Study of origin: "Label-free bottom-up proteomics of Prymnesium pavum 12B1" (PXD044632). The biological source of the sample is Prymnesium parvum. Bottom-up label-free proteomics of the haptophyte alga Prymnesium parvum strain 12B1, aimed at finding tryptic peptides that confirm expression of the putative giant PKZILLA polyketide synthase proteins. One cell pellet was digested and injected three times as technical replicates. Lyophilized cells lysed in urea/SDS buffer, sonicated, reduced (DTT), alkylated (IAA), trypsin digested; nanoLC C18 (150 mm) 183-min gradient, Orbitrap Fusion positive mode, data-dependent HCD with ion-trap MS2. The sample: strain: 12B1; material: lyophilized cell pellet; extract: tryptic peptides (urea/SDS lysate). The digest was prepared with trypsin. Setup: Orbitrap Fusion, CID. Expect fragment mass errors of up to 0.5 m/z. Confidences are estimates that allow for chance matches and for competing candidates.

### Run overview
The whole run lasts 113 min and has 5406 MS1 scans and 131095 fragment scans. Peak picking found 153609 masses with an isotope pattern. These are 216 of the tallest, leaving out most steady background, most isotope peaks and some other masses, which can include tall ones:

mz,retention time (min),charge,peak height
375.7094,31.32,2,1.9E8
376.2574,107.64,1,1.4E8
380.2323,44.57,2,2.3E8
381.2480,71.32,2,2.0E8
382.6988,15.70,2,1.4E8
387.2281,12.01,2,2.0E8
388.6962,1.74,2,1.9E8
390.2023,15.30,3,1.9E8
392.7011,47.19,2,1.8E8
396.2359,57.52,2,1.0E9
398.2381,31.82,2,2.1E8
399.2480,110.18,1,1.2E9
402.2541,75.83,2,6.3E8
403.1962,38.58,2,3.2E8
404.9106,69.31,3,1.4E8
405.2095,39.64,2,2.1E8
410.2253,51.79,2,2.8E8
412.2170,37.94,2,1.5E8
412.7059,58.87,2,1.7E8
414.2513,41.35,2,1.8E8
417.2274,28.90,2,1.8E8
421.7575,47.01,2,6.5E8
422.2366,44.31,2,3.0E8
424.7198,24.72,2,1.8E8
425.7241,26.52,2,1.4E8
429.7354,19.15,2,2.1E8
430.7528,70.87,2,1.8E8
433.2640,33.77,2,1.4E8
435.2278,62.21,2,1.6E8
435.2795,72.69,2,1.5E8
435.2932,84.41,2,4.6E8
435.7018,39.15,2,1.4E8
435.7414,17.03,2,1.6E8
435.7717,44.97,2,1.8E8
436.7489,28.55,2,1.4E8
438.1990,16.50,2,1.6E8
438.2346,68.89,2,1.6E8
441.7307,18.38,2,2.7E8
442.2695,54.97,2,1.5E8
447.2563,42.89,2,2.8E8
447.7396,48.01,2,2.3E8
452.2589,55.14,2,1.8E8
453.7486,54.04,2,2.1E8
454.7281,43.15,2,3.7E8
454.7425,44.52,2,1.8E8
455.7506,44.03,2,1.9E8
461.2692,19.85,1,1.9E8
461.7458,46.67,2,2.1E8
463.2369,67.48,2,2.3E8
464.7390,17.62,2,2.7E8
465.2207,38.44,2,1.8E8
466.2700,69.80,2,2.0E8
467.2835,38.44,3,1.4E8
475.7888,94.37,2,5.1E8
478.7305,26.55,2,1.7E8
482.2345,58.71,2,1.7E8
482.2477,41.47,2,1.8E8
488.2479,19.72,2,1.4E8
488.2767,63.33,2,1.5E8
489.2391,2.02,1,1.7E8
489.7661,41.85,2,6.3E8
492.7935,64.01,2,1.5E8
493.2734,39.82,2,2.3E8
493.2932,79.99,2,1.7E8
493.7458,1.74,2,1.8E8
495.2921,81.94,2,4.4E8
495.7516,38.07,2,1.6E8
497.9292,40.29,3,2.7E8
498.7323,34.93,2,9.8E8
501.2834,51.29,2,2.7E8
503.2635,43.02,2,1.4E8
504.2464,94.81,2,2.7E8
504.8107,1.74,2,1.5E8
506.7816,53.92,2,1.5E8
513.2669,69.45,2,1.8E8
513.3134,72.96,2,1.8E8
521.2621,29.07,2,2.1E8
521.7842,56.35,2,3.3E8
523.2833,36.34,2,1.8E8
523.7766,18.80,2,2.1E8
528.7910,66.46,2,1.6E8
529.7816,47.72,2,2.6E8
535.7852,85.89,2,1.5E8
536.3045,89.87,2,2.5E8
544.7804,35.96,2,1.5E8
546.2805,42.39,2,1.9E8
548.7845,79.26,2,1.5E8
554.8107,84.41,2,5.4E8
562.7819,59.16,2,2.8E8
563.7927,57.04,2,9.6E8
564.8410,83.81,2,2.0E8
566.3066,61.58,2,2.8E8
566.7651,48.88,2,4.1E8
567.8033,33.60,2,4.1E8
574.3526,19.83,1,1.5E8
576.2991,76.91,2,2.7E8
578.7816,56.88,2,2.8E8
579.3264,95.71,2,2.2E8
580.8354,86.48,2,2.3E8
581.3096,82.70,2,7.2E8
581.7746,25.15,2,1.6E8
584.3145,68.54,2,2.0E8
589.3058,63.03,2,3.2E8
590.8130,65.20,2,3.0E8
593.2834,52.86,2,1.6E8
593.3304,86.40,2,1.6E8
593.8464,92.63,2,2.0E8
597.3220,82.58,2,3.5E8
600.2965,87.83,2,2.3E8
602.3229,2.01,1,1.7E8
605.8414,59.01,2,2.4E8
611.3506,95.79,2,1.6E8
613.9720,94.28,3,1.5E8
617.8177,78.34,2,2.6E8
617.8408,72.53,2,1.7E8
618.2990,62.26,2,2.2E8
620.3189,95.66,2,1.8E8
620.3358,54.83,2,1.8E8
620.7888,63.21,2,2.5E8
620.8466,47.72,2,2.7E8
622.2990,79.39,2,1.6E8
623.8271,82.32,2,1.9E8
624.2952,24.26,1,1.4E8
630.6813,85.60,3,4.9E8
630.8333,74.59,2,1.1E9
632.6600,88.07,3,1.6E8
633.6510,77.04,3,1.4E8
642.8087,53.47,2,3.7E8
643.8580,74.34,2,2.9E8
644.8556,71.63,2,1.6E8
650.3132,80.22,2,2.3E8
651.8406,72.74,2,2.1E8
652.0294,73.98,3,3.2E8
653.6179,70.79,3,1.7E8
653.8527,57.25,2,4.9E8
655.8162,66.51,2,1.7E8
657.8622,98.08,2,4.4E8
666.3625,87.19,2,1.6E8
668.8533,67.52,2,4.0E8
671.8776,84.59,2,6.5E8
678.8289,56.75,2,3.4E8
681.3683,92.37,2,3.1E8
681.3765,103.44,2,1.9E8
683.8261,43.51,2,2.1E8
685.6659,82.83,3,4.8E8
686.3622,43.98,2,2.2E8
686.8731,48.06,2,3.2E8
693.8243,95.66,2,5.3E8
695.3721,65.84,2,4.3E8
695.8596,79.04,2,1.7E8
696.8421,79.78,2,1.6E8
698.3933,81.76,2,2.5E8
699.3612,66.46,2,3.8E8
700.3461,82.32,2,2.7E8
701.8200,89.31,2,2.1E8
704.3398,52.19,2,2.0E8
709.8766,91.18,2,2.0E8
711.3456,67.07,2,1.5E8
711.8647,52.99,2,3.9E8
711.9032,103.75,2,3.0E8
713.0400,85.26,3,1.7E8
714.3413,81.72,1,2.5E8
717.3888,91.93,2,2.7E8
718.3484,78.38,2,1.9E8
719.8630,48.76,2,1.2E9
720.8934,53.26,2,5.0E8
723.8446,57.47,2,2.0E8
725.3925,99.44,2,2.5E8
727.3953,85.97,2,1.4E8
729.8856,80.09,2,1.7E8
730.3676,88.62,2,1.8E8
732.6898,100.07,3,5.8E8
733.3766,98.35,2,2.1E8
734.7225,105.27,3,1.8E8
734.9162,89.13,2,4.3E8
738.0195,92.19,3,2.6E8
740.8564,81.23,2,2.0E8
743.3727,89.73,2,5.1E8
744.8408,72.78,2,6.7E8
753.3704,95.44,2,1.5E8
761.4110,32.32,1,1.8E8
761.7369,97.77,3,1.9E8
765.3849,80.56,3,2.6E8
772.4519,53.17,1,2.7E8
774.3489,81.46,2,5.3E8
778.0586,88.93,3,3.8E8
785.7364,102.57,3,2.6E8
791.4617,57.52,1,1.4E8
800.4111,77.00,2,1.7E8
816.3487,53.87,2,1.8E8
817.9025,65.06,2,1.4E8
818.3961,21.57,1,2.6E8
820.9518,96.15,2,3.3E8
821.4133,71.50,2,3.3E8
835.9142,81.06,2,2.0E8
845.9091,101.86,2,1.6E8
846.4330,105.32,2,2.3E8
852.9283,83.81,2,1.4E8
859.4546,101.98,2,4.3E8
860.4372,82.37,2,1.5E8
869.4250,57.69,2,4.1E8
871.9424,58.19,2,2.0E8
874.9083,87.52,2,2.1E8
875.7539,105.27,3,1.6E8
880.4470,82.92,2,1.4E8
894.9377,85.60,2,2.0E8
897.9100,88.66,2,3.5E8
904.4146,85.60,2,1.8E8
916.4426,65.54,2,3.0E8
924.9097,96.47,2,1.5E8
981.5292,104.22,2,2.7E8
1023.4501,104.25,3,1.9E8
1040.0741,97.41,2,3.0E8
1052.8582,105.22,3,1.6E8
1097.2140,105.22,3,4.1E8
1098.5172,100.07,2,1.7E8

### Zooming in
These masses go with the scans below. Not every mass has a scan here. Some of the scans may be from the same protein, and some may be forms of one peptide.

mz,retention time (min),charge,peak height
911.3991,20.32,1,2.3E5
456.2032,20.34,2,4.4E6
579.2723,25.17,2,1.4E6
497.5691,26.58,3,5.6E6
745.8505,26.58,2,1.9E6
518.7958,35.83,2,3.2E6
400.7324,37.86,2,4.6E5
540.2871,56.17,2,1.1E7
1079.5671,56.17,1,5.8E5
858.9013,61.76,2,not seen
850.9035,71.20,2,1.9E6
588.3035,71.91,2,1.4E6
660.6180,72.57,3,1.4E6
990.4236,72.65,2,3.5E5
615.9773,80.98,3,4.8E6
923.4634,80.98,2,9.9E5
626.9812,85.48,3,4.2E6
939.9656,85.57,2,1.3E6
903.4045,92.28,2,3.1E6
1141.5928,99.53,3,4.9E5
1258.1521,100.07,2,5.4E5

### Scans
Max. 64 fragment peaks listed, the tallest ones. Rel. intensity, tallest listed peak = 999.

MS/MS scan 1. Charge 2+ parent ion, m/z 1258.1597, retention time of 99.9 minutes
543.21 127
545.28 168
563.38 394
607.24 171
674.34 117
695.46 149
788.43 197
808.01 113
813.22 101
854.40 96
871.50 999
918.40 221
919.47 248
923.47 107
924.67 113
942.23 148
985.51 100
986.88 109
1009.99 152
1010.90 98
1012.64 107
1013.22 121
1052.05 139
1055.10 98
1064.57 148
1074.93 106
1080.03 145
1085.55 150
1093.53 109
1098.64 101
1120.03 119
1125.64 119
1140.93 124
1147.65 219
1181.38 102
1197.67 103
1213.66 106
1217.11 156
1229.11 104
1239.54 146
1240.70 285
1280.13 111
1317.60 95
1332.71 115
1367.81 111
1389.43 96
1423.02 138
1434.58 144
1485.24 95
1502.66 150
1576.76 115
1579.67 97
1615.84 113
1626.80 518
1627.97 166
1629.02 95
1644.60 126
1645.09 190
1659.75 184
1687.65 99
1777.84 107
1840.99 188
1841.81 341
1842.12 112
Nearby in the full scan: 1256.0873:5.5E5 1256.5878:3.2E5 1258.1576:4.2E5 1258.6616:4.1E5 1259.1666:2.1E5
Ions assigned:
607.24,y5+
918.40,y8+ +PTI
1147.65,y11+ +TGA
1332.71,y13+ +GQ
695.46,y14++ +G
1502.66,y15+ +I
1615.84,y16+ +I
1840.99,y18+ +PQ
543.21,b6+
674.34,b7+ +M
1125.64,b11+
1239.54,b13+ +GG
1579.67,b17-NH3+
1777.84,b19-NH3+
871.50,a9+
Ranked matches: {"VVDASAMPQIIGGQTGAPTIM[Oxidation]LAEK picked at isotope +1": "probable, 85%"}
Source protein: Glucose-methanol-choline oxidoreductase N-terminal domain-containing protein (AB1Y20_016474, A0AB34IGA6)

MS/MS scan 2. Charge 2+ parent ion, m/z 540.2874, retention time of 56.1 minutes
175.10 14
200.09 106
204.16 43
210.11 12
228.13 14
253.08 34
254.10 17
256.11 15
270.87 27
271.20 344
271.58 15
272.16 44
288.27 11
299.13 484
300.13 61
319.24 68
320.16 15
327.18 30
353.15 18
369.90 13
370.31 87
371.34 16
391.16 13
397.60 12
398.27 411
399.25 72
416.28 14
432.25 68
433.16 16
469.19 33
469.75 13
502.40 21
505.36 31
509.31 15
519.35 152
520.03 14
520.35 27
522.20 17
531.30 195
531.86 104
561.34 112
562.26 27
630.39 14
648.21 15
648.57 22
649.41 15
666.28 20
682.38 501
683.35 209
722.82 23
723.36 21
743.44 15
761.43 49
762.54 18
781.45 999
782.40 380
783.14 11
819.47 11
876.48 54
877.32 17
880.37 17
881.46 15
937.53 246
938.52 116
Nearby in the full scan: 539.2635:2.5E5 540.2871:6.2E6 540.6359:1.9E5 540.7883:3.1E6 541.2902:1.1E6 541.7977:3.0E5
Ions assigned:
204.16,y2+ +GK
319.24,y3+ +D
432.25,y4+ +L
519.35,y5+ +S
682.38,y6+ +Y
781.45,y7+ +V
937.53,y9+ +GV
469.19,y9++
200.09,b3+ +AAG
299.13,b4+ +V
398.27,b5+ +V
561.34,b6+ +Y
761.43,b8+ +SL
876.48,b9+ +D
502.40,y5-NH3+
271.20,a4+
370.31,a5+
531.30,precursor-H2O++
399.25,b5+ isotope
433.16,y4+ isotope
562.26,b6+ isotope
683.35,y6+ isotope
762.54,b8+ isotope
782.40,y7+ isotope
877.32,b9+ isotope
938.52,y9+ isotope
Ranked matches: {"AAGVVYSLDGK": "confident, 99%"}
Source protein: Glucose-methanol-choline oxidoreductase N-terminal domain-containing protein (AB1Y20_016474, A0AB34IGA6)

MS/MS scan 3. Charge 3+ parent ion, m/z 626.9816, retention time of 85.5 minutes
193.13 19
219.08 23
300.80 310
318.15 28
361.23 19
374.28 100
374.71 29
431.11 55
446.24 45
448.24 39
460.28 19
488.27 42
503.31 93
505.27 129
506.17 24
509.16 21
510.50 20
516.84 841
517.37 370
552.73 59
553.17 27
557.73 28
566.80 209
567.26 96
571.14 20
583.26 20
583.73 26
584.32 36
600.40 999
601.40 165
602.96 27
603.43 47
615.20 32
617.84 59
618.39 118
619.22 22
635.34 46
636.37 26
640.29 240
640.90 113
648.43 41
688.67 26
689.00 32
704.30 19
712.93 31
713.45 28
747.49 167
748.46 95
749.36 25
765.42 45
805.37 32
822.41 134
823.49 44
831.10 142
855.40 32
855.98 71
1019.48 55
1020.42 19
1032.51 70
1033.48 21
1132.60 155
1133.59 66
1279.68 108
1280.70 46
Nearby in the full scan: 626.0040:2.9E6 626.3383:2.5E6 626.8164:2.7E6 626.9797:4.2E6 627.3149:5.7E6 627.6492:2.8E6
Ions assigned:
503.31,y5+
600.40,y6+ +P
300.80,y6++
747.49,y7+ +F
374.28,y7++
831.10,y15++
219.08,b2+ +AF
704.30,b6+
1019.48,b9+ +GEE
1132.60,b10+ +I
566.80,b10++
1279.68,b11+ +F
640.29,b11++
689.00,b12++ +P
822.41,y15-NH3++ or y15-H2O++
601.40,y6+ isotope
748.46,y7+ isotope
1020.42,b9+ isotope
1133.59,b10+ isotope
1280.70,b11+ isotope
Ranked matches: {"AFDDVRGEEIFPGSAIR": "probable, 90%"}
Source protein: Glucose-methanol-choline oxidoreductase N-terminal domain-containing protein (AB1Y20_016474, A0AB34IGA6)

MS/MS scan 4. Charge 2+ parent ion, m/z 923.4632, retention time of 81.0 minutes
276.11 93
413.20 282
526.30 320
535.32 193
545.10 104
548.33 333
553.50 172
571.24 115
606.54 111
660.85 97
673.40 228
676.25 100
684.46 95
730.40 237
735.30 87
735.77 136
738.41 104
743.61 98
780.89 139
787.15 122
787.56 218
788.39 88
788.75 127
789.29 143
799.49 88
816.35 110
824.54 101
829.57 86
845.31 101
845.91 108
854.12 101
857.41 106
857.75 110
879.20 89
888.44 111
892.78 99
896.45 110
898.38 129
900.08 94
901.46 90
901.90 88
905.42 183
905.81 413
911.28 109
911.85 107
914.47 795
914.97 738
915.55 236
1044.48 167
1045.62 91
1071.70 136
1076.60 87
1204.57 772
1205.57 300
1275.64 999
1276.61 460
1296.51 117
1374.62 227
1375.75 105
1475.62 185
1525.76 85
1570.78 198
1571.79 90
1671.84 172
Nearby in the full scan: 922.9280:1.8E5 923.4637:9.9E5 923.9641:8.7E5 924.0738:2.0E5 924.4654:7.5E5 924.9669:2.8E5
Ions assigned:
276.11,y2+ +TR
413.20,y3+ +H
526.30,y4+ +L
673.40,y5+ +F
730.40,y6+ +G
787.56,y7+ +G
1044.48,y9+ +EQ
1204.57,y10+ +C[Carbamidomethyl]
1275.64,y11+ +A
1374.62,y12+ +V
1475.62,y13+ +T
738.41,y13++
571.24,b6+
1570.78,b15+
1671.84,b16+ +T
914.47,precursor-H2O++
788.39,y7+ isotope
1045.62,y9+ isotope
1205.57,y10+ isotope
1276.61,y11+ isotope
1375.75,y12+ isotope
1571.79,b15+ isotope
Ranked matches: {"GVLTTVAC[Carbamidomethyl]EQGGFLHTR": "confident, 99%"}
Source protein: Glucose-methanol-choline oxidoreductase N-terminal domain-containing protein (AB1Y20_016474, A0AB34IGA6)

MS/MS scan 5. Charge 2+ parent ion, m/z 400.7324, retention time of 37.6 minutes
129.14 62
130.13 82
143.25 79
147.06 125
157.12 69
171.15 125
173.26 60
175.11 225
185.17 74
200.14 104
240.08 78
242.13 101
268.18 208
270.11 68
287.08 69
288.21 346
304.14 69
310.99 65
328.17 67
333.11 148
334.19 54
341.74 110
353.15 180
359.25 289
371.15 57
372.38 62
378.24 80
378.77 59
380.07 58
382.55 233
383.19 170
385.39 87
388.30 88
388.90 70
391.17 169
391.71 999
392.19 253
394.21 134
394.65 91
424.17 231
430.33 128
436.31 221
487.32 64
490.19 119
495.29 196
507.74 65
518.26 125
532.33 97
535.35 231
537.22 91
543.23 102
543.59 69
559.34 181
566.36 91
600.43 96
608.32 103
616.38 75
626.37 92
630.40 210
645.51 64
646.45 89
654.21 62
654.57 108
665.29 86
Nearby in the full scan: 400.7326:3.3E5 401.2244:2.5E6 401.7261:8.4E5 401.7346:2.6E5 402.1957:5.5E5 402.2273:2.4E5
Ions assigned: -
Ranked matches: none found

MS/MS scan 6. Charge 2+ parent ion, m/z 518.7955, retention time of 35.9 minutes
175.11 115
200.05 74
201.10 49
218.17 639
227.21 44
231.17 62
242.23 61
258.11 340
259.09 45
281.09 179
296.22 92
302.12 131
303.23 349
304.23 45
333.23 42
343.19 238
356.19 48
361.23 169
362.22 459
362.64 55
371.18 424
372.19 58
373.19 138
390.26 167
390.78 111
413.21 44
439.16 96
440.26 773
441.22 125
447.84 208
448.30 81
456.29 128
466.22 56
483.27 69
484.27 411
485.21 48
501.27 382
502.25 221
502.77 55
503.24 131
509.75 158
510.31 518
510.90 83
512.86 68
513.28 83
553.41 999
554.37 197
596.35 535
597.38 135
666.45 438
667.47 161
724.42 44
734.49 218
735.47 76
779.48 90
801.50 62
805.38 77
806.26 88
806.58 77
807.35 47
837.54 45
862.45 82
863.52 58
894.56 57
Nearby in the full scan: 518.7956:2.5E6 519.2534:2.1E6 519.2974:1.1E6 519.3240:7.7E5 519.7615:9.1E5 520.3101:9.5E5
Ions assigned:
175.11,y1+ +R
303.23,y2+ +Q
440.26,y3+ +H
553.41,y4+ +L
666.45,y5+ +I
779.48,y6+ +L
390.26,y6++
894.56,y7+ +D
447.84,y7++
483.27,y8++ +A
258.11,b3+ +AAD
371.18,b4+ +L
484.27,b5+ +I
734.49,b7+ +LH
862.45,b8+ +Q
466.22,b5-H2O+
343.19,a4+
456.29,a5+
509.75,precursor-H2O++
372.19,b4+ isotope
441.22,y3+ isotope
485.21,b5+ isotope
554.37,y4+ isotope
667.47,y5+ isotope
735.47,b7+ isotope
863.52,b8+ isotope
Ranked matches: {"AADLILHQR": "confident, 99%"}
Source protein: Glucose-methanol-choline oxidoreductase N-terminal domain-containing protein (AB1Y20_016474, A0AB34IGA6)

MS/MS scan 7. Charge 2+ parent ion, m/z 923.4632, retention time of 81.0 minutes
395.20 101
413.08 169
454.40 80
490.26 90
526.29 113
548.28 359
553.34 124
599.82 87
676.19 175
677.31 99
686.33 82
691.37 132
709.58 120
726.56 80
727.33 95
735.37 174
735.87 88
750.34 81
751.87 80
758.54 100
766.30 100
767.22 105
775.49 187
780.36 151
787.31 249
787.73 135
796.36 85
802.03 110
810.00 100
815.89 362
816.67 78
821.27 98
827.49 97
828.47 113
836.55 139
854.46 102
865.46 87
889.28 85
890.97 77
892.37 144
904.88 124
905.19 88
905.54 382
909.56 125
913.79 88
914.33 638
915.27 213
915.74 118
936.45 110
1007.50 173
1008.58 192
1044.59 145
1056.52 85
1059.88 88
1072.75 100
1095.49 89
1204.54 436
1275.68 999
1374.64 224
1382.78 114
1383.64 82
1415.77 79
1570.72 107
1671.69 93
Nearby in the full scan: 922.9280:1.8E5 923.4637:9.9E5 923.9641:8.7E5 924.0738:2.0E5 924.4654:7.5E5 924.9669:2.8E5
The same precursor as scan 4 and at about the same time. Shared peaks include scan 4's b16+, y3+, y4+, y7+, y9+, y10+, y11+ and y12+.
Ions assigned:
413.08,y3+ +HTR
526.29,y4+ +L
787.31,y7+ +GGF
1044.59,y9+ +EQ
1204.54,y10+ +C[Carbamidomethyl]
1275.68,y11+ +A
1374.64,y12+ +V
1570.72,b15+
1671.69,b16+ +T
395.20,y3-H2O+
454.40,b5-H2O+
553.34,b6-H2O+
1415.77,b14-H2O+
836.55,b16++ or y15-H2O++
914.33,precursor-H2O++
Ranked matches: {"GVLTTVAC[Carbamidomethyl]EQGGFLHTR": "confident, 99%"}
Source protein: Glucose-methanol-choline oxidoreductase N-terminal domain-containing protein (AB1Y20_016474, A0AB34IGA6)

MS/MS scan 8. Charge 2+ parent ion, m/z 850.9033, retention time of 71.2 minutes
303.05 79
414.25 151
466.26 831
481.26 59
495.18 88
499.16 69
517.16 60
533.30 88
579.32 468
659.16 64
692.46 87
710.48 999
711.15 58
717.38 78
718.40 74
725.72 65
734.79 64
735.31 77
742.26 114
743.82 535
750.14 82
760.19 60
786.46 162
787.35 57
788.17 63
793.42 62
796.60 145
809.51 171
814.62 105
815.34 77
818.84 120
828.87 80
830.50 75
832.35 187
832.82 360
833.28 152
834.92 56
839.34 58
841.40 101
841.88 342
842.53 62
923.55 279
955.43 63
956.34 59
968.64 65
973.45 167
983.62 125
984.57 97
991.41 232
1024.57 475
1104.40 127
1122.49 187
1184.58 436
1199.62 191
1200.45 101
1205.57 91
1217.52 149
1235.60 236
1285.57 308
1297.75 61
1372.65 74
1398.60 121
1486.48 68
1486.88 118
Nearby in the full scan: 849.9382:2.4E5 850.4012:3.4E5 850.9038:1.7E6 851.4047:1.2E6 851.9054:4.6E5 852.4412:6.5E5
Ions assigned:
303.05,y2+ +QR
466.26,y3+ +Y
579.32,y4+ +L
710.48,y5+ +M
809.51,y6+ +V
923.55,y7+ +N
1024.57,y8+ +T
1184.58,y9+ +C[Carbamidomethyl]
1285.57,y10+ +T
1372.65,y11+ +S
1486.88,y13+ +GG
743.82,y13++
517.16,b6+
991.41,b10+
1122.49,b11+ +M
1235.60,b12+ +L
1398.60,b13+ +Y
692.46,y5-H2O+
499.16,b6-H2O+
659.16,b7-H2O+
973.45,b10-H2O+
1217.52,b12-H2O+
841.88,precursor-H2O++
Ranked matches: {"TLGGSTC[Carbamidomethyl]TNVMLYQR": "confident, 99%"}
Source protein: Glucose-methanol-choline oxidoreductase N-terminal domain-containing protein (AB1Y20_016474, A0AB34IGA6)

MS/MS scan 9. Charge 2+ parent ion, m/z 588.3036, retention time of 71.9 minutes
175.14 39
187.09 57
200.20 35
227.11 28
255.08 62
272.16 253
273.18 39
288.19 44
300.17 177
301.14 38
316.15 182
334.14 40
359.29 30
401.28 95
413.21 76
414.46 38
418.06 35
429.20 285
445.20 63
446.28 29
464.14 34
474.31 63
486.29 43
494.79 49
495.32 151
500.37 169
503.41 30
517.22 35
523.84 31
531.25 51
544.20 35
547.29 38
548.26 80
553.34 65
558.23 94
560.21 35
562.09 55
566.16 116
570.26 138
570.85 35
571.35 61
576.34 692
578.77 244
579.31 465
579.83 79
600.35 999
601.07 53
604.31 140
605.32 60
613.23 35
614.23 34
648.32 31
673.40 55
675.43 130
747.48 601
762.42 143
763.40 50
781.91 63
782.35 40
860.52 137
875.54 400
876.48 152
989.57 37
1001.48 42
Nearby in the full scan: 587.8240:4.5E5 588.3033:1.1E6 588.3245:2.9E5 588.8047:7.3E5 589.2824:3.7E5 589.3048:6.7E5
Relative to scan 3, the neutral mass is about 703.33 Da lighter. Shared peaks include scan 3's y5+, y6+ and y7+. Shifted by that mass: that scan's b9+ to 316.15 (b3+ here), b10+ to 429.20 (b4+ here), b11+ to 576.34 (b5+ here).
Ions assigned:
175.14,y1+ +R
359.29,y3+ +AI
446.28,y4+ +S
503.41,y5+ +G
600.35,y6+ +P
747.48,y7+ +F
860.52,y8+ +I
989.57,y9+ +E
495.32,y9++
187.09,b2+ +GE
316.15,b3+ +E
429.20,b4+ +I
576.34,b5+ +F
673.40,b6+ +P
1001.48,b10+
558.23,b5-H2O+
401.28,a4+
548.26,a5+
579.31,precursor-H2O++
Ranked matches: {"GEEIFPGSAIR": "confident, 99%"}
Source protein: Glucose-methanol-choline oxidoreductase N-terminal domain-containing protein (AB1Y20_016474, A0AB34IGA6)

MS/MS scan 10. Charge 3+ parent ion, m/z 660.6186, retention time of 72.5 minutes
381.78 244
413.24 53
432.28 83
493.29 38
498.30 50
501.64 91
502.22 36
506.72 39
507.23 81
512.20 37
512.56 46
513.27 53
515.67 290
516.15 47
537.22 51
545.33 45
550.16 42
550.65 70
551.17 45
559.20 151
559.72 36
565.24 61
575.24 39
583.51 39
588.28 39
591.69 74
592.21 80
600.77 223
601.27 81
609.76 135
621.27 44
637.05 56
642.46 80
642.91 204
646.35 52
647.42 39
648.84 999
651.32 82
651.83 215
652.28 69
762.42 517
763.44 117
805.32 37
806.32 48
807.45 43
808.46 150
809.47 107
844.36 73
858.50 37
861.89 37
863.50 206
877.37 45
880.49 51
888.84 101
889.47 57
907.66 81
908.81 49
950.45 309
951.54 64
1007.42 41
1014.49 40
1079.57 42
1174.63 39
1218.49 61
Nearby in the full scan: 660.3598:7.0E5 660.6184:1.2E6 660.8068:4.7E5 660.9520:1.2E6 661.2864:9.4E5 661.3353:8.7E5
Ions assigned:
537.22,y5+
762.42,y7+ +PQ
381.78,y7++
863.50,y8+ +T
432.28,y8++
950.45,y9+ +S
844.36,b7+
515.67,b8++ +W
559.20,b9++ +S
1218.49,b10+ +T
609.76,b10++
888.84,b15++
600.77,b10-H2O++
763.44,y7+ isotope
951.54,y9+ isotope
Ranked matches: {"QSHDFNDWSTPQEGFGK": "probable, 90%"}
Source protein: Glucose-methanol-choline oxidoreductase N-terminal domain-containing protein (AB1Y20_016474, A0AB34IGA6)

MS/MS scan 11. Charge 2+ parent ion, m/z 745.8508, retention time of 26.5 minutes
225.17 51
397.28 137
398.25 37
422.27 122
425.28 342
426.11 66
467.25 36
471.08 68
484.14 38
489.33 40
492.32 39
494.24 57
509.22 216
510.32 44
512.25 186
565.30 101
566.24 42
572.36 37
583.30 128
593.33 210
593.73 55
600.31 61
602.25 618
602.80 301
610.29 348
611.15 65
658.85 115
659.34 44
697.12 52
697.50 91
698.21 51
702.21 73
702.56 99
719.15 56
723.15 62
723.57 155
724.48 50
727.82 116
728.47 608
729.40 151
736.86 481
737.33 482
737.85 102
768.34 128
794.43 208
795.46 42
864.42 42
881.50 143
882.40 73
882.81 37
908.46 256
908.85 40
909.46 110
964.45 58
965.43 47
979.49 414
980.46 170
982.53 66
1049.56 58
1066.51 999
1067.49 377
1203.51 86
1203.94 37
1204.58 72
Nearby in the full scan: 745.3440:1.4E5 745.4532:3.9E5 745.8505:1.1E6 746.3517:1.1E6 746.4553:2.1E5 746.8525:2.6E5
Ions assigned:
422.27,y3+ +SC[Carbamidomethyl]R
509.22,y4+ +S
610.29,y5+ +T
794.43,y7+ +AL
908.46,y8+ +N
979.49,y9+ +A
1066.51,y10+ +S
1203.51,y11+ +H
602.25,y11++
702.56,y13++ +SI
425.28,b4+
512.25,b5+ +S
583.30,b6+ +A
768.34,b8+ +NA
881.50,b9+ +L
982.53,b10+ +T
1049.56,y10-NH3+
494.24,b5-H2O+
565.30,b6-H2O+
864.42,b9-NH3+
964.45,b10-H2O+
397.28,a4+
593.33,y5-NH3+ or y11-H2O++
658.85,y12++ or b13++
737.33,precursor-H2O++
426.11,b4+ isotope
510.32,y4+ isotope
611.15,y5+ isotope
795.46,y7+ isotope
882.40,b9+ isotope
980.46,y9+ isotope
1067.49,y10+ isotope
Ranked matches: {"SSIHSANALTSSC[Carbamidomethyl]R": "confident, 99%"}
Source protein: Glucose-methanol-choline oxidoreductase N-terminal domain-containing protein (AB1Y20_016474, A0AB34IGA6)

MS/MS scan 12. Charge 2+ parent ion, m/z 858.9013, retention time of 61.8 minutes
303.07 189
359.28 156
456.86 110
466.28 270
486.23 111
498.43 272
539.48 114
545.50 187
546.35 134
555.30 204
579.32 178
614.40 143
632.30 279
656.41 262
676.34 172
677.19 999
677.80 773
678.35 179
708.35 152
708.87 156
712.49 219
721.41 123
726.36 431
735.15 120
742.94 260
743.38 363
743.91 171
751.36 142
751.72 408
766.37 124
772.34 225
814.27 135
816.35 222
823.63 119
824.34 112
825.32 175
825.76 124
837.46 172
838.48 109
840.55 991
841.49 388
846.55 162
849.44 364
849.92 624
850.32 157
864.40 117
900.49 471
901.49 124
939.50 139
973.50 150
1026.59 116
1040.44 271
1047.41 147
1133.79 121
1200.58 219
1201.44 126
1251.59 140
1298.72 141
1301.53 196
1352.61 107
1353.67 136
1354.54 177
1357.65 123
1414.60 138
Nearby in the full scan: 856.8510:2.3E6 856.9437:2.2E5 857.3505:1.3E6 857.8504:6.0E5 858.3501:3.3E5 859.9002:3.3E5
Compared with scan 8, the neutral mass is about 16.00 Da heavier. The peaks in common include scan 8's y2+, y3+ and y4+. Moved by the same mass: scan 8's b12+ to 1251.59, b13+ to 1414.60, y5+ to 726.36, y6+ to 825.32, y7+ to 939.50.
Ions assigned:
303.07,y2+ +QR
466.28,y3+ +Y
579.32,y4+ +L
726.36,y5+ +M[Oxidation]
825.32,y6+ +V
939.50,y7+ +N
1040.44,y8+ +T
1200.58,y9+ +C[Carbamidomethyl]
1301.53,y10+ +T
751.72,y13++ +GGS
677.19,b7+
1251.59,b12+
1414.60,b13+ +Y
708.35,y5-H2O+
973.50,b10-H2O+
849.92,precursor-H2O++
1201.44,y9+ isotope
Ranked matches: {"TLGGSTC[Carbamidomethyl]TNVM[Oxidation]LYQR": "confident, 99%"}
Source protein: Glucose-methanol-choline oxidoreductase N-terminal domain-containing protein (AB1Y20_016474, A0AB34IGA6)

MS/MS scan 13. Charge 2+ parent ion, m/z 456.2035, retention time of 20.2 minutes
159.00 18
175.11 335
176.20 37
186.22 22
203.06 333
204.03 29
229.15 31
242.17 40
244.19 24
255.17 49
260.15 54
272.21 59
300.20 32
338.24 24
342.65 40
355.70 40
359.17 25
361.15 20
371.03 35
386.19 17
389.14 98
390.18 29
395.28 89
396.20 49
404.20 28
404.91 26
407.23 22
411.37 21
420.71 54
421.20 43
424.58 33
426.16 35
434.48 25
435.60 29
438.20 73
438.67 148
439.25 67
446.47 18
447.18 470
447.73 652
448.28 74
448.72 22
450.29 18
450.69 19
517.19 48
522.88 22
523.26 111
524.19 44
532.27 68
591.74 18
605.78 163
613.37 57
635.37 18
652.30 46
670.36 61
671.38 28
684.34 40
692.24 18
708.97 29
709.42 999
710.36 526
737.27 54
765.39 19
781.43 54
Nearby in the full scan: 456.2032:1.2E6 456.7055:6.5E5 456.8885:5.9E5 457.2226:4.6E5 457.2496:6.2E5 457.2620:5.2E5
Ions assigned:
338.24,y2+ +YR
395.28,y3+ +G
523.26,y4+ +Q
652.30,y5+ +E
709.42,y6+ +G
203.06,b2+ +AM
260.15,b3+ +G
389.14,b4+ +E
517.19,b5+ +Q
737.27,b7+ +GY
242.17,b3-H2O+
361.15,a4+
175.11,y1+ or a2+
447.18,precursor-H2O++
390.18,b4+ isotope
524.19,y4+ isotope
710.36,y6+ isotope
Ranked matches: {"AMGEQGYR": "confident, 99%"}
Source protein: Glucose-methanol-choline oxidoreductase N-terminal domain-containing protein (AB1Y20_016474, A0AB34IGA6)

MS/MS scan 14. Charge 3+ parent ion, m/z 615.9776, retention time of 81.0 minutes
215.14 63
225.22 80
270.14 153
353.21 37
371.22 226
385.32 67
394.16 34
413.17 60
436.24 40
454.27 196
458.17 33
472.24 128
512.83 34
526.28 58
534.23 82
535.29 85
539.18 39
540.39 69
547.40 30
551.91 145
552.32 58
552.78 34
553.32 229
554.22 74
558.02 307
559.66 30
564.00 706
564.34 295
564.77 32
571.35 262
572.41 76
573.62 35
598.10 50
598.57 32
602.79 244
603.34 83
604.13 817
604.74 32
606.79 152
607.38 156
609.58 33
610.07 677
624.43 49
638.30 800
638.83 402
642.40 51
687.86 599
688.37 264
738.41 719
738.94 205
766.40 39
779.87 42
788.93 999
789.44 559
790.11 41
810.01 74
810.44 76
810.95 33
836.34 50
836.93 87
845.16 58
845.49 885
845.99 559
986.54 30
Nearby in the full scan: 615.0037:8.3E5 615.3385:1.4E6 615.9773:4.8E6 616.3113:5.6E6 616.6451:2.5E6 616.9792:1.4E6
The same neutral mass as scan 4, at another charge and at about the same time. The peaks in common include scan 4's b6+, y3+, y4+ and y13++.
Ions assigned:
413.17,y3+ +HTR
526.28,y4+ +L
602.79,y10++
638.30,y11++ +A
687.86,y12++ +V
738.41,y13++ +T
788.93,y14++ +T
845.49,y15++ +L
564.00,y15+++
270.14,b3+ +GVL
371.22,b4+ +T
472.24,b5+ +T
571.35,b6+ +V
642.40,b7+ +A
353.21,b4-H2O+
454.27,b5-H2O+
553.32,b6-H2O+
624.43,b7-H2O+
610.07,precursor-H2O+++
554.22,b6-H2O+ isotope
572.41,b6+ isotope
Ranked matches: {"GVLTTVAC[Carbamidomethyl]EQGGFLHTR": "confident, 99%"}
Source protein: Glucose-methanol-choline oxidoreductase N-terminal domain-containing protein (AB1Y20_016474, A0AB34IGA6)

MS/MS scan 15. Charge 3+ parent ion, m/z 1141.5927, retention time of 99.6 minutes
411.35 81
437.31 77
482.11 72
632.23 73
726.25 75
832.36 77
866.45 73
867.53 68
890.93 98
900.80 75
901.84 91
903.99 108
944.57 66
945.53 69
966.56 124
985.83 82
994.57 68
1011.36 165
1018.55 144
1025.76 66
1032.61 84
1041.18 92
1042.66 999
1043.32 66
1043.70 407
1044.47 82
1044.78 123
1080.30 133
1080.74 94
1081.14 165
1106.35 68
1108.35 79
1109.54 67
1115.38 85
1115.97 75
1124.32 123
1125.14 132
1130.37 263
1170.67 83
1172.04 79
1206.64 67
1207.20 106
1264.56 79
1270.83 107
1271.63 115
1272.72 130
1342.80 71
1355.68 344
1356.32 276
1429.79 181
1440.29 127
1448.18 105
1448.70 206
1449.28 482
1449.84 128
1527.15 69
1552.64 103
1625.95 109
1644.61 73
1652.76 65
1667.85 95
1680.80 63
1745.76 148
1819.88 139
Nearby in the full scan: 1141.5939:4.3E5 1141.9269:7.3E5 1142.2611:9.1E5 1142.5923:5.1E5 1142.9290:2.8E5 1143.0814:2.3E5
Ions assigned:
632.23,y5+
832.36,y7+ +SL
945.53,y8+ +L
1042.66,y9+ +P
1170.67,y10+ +K
1271.63,y11+ +T
1342.80,y12+ +A
1429.79,y13+ +S
1080.30,y20++
1206.64,y22++ +DH
1355.68,y25++ +GLQ
903.99,y25+++
1448.70,y27++ +GE
1264.56,b12+
1644.61,b16+
1041.18,b20++
866.45,b9-H2O+
994.57,b10-H2O+
Ranked matches: {"ELEGVGEGLQDHPAVLVSYSATKPLSLTNEIR": "probable, 90%"}
Source protein: Glucose-methanol-choline oxidoreductase N-terminal domain-containing protein (AB1Y20_016474, A0AB34IGA6)

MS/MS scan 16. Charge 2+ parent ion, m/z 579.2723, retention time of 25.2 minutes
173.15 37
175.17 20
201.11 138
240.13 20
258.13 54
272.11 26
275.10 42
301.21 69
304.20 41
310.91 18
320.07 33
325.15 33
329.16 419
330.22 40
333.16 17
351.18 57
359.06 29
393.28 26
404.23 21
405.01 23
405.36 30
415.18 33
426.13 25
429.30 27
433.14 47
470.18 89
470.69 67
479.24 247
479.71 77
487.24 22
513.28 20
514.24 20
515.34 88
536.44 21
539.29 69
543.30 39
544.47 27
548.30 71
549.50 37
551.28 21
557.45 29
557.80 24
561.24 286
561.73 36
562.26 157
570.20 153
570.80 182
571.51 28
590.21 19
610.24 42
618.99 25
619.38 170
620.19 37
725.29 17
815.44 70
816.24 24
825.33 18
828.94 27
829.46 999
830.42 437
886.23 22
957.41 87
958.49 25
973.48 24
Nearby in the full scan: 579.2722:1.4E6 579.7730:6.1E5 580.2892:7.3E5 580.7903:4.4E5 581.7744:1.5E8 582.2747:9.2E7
Ions assigned:
175.17,y1+ +R
304.20,y2+ +E
433.14,y3+ +E
548.30,y4+ +D
619.38,y5+ +A
829.46,y7+ +PI
957.41,y8+ +Q
479.24,y8++
201.11,b2+ +AE
329.16,b3+ +Q
426.13,b4+ +P
539.29,b5+ +I
610.24,b6+ +A
725.29,b7+ +D
470.18,y8-H2O++
173.15,a2+
301.21,a3+
570.20,precursor-H2O++
620.19,y5+ isotope
830.42,y7+ isotope
958.49,y8+ isotope
Ranked matches: {"AEQPIADEER": "confident, 99%"}
Source protein: Glucose-methanol-choline oxidoreductase N-terminal domain-containing protein (AB1Y20_016474, A0AB34IGA6)

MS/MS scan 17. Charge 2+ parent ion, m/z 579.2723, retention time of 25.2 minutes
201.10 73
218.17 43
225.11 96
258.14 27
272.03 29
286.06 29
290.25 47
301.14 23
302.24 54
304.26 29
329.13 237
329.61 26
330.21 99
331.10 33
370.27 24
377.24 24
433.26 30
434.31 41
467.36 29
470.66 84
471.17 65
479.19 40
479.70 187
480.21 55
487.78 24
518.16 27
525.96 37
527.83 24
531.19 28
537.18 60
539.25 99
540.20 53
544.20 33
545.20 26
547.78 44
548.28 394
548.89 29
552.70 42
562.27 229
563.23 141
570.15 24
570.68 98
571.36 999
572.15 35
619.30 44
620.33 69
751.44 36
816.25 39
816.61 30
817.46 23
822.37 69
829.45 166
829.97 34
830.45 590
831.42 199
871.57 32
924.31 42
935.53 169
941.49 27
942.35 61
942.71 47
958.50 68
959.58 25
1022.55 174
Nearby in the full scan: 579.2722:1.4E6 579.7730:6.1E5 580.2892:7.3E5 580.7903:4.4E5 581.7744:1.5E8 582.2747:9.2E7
Same precursor as scan 16 and at about the same time. Shared peaks include that scan's b3+, b5+, y2+, y3+, y4+, y5+, y7+ and y8++.
Ions assigned:
304.26,y2+ +ER
433.26,y3+ +E
548.28,y4+ +D
619.30,y5+ +A
829.45,y7+ +PI
479.70,y8++ +Q
201.10,b2+ +AE
329.13,b3+ +Q
539.25,b5+ +PI
531.19,y4-NH3+
301.14,a3+
Ranked matches: {"AEQPIADEER": "confident, 99%"}
Source protein: Glucose-methanol-choline oxidoreductase N-terminal domain-containing protein (AB1Y20_016474, A0AB34IGA6)

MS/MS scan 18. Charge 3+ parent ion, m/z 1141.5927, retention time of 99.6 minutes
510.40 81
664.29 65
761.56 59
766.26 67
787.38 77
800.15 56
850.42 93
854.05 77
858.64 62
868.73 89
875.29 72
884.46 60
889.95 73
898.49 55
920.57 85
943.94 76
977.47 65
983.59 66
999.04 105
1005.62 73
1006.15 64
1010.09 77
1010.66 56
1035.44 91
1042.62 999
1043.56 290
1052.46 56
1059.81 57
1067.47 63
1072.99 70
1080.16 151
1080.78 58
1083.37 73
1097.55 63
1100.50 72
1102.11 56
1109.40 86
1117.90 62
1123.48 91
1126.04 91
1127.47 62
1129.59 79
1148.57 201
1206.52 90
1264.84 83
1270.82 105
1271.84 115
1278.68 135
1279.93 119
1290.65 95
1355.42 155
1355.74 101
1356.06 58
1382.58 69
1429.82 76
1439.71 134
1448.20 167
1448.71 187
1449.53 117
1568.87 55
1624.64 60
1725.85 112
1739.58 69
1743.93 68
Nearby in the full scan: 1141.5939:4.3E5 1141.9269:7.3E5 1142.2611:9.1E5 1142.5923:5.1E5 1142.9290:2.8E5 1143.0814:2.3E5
The same precursor as scan 15 and at about the same time. Recurring here: scan 15's y9+, y11+, y13+, y20++, y22++, y25++ and y27++.
Ions assigned:
1042.62,y9+
1271.84,y11+ +TK
1429.82,y13+ +SA
889.95,y16++ +VSY
1080.16,y20++
1148.57,y21++ +H
1206.52,y22++ +D
1355.42,y25++ +GLQ
1448.71,y27++ +GE
999.04,y28+++ +V
884.46,b9+
1127.47,b11+ +QD
1743.93,b17+
510.40,b5-H2O+
1109.40,b11-H2O+
1725.85,b17-H2O+
1439.71,y27-NH3++ or y27-H2O++
1043.56,y9+ isotope
Ranked matches: {"ELEGVGEGLQDHPAVLVSYSATKPLSLTNEIR": "probable, 90%"}
Source protein: Glucose-methanol-choline oxidoreductase N-terminal domain-containing protein (AB1Y20_016474, A0AB34IGA6)

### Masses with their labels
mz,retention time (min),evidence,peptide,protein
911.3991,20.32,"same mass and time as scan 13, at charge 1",AMGEQGYR,Glucose-methanol-choline oxidoreductase N-terminal domain-containing protein (A0AB34IGA6)
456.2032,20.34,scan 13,AMGEQGYR,Glucose-methanol-choline oxidoreductase N-terminal domain-containing protein (A0AB34IGA6)
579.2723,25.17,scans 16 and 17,AEQPIADEER,Glucose-methanol-choline oxidoreductase N-terminal domain-containing protein (A0AB34IGA6)
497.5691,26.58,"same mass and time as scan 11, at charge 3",SSIHSANALTSSC[Carbamidomethyl]R,Glucose-methanol-choline oxidoreductase N-terminal domain-containing protein (A0AB34IGA6)
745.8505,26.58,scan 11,SSIHSANALTSSC[Carbamidomethyl]R,Glucose-methanol-choline oxidoreductase N-terminal domain-containing protein (A0AB34IGA6)
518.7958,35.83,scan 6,AADLILHQR,Glucose-methanol-choline oxidoreductase N-terminal domain-containing protein (A0AB34IGA6)
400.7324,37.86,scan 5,unassigned,-
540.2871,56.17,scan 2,AAGVVYSLDGK,Glucose-methanol-choline oxidoreductase N-terminal domain-containing protein (A0AB34IGA6)
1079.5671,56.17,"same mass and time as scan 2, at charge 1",AAGVVYSLDGK,Glucose-methanol-choline oxidoreductase N-terminal domain-containing protein (A0AB34IGA6)
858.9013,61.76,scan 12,TLGGSTC[Carbamidomethyl]TNVM[Oxidation]LYQR,Glucose-methanol-choline oxidoreductase N-terminal domain-containing protein (A0AB34IGA6)
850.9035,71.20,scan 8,TLGGSTC[Carbamidomethyl]TNVMLYQR,Glucose-methanol-choline oxidoreductase N-terminal domain-containing protein (A0AB34IGA6)
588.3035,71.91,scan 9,GEEIFPGSAIR,Glucose-methanol-choline oxidoreductase N-terminal domain-containing protein (A0AB34IGA6)
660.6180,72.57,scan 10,QSHDFNDWSTPQEGFGK,Glucose-methanol-choline oxidoreductase N-terminal domain-containing protein (A0AB34IGA6)
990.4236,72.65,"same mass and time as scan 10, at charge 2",QSHDFNDWSTPQEGFGK,Glucose-methanol-choline oxidoreductase N-terminal domain-containing protein (A0AB34IGA6)
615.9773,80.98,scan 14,GVLTTVAC[Carbamidomethyl]EQGGFLHTR,Glucose-methanol-choline oxidoreductase N-terminal domain-containing protein (A0AB34IGA6)
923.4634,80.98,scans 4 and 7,GVLTTVAC[Carbamidomethyl]EQGGFLHTR,Glucose-methanol-choline oxidoreductase N-terminal domain-containing protein (A0AB34IGA6)
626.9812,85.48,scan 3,AFDDVRGEEIFPGSAIR,Glucose-methanol-choline oxidoreductase N-terminal domain-containing protein (A0AB34IGA6)
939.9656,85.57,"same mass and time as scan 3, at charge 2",AFDDVRGEEIFPGSAIR,Glucose-methanol-choline oxidoreductase N-terminal domain-containing protein (A0AB34IGA6)
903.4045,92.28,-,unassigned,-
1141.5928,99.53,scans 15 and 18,ELEGVGEGLQDHPAVLVSYSATKPLSLTNEIR,Glucose-methanol-choline oxidoreductase N-terminal domain-containing protein (A0AB34IGA6)
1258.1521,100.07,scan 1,VVDASAMPQIIGGQTGAPTIM[Oxidation]LAEK picked at isotope +1,Glucose-methanol-choline oxidoreductase N-terminal domain-containing protein (A0AB34IGA6)

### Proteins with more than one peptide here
- Scans 1, 2, 3, 4, 6, 7, 8, 9, 10, 11, 12, 13, 14, 15, 16, 17 and 18: 12 peptides of Glucose-methanol-choline oxidoreductase N-terminal domain-containing protein (AB1Y20_016474, A0AB34IGA6). These scans cover residues 39-48, 127-141, 205-229, 278-288, 334-365, 386-402, 500-516, 527-540 and 565-598 of its 621 residues.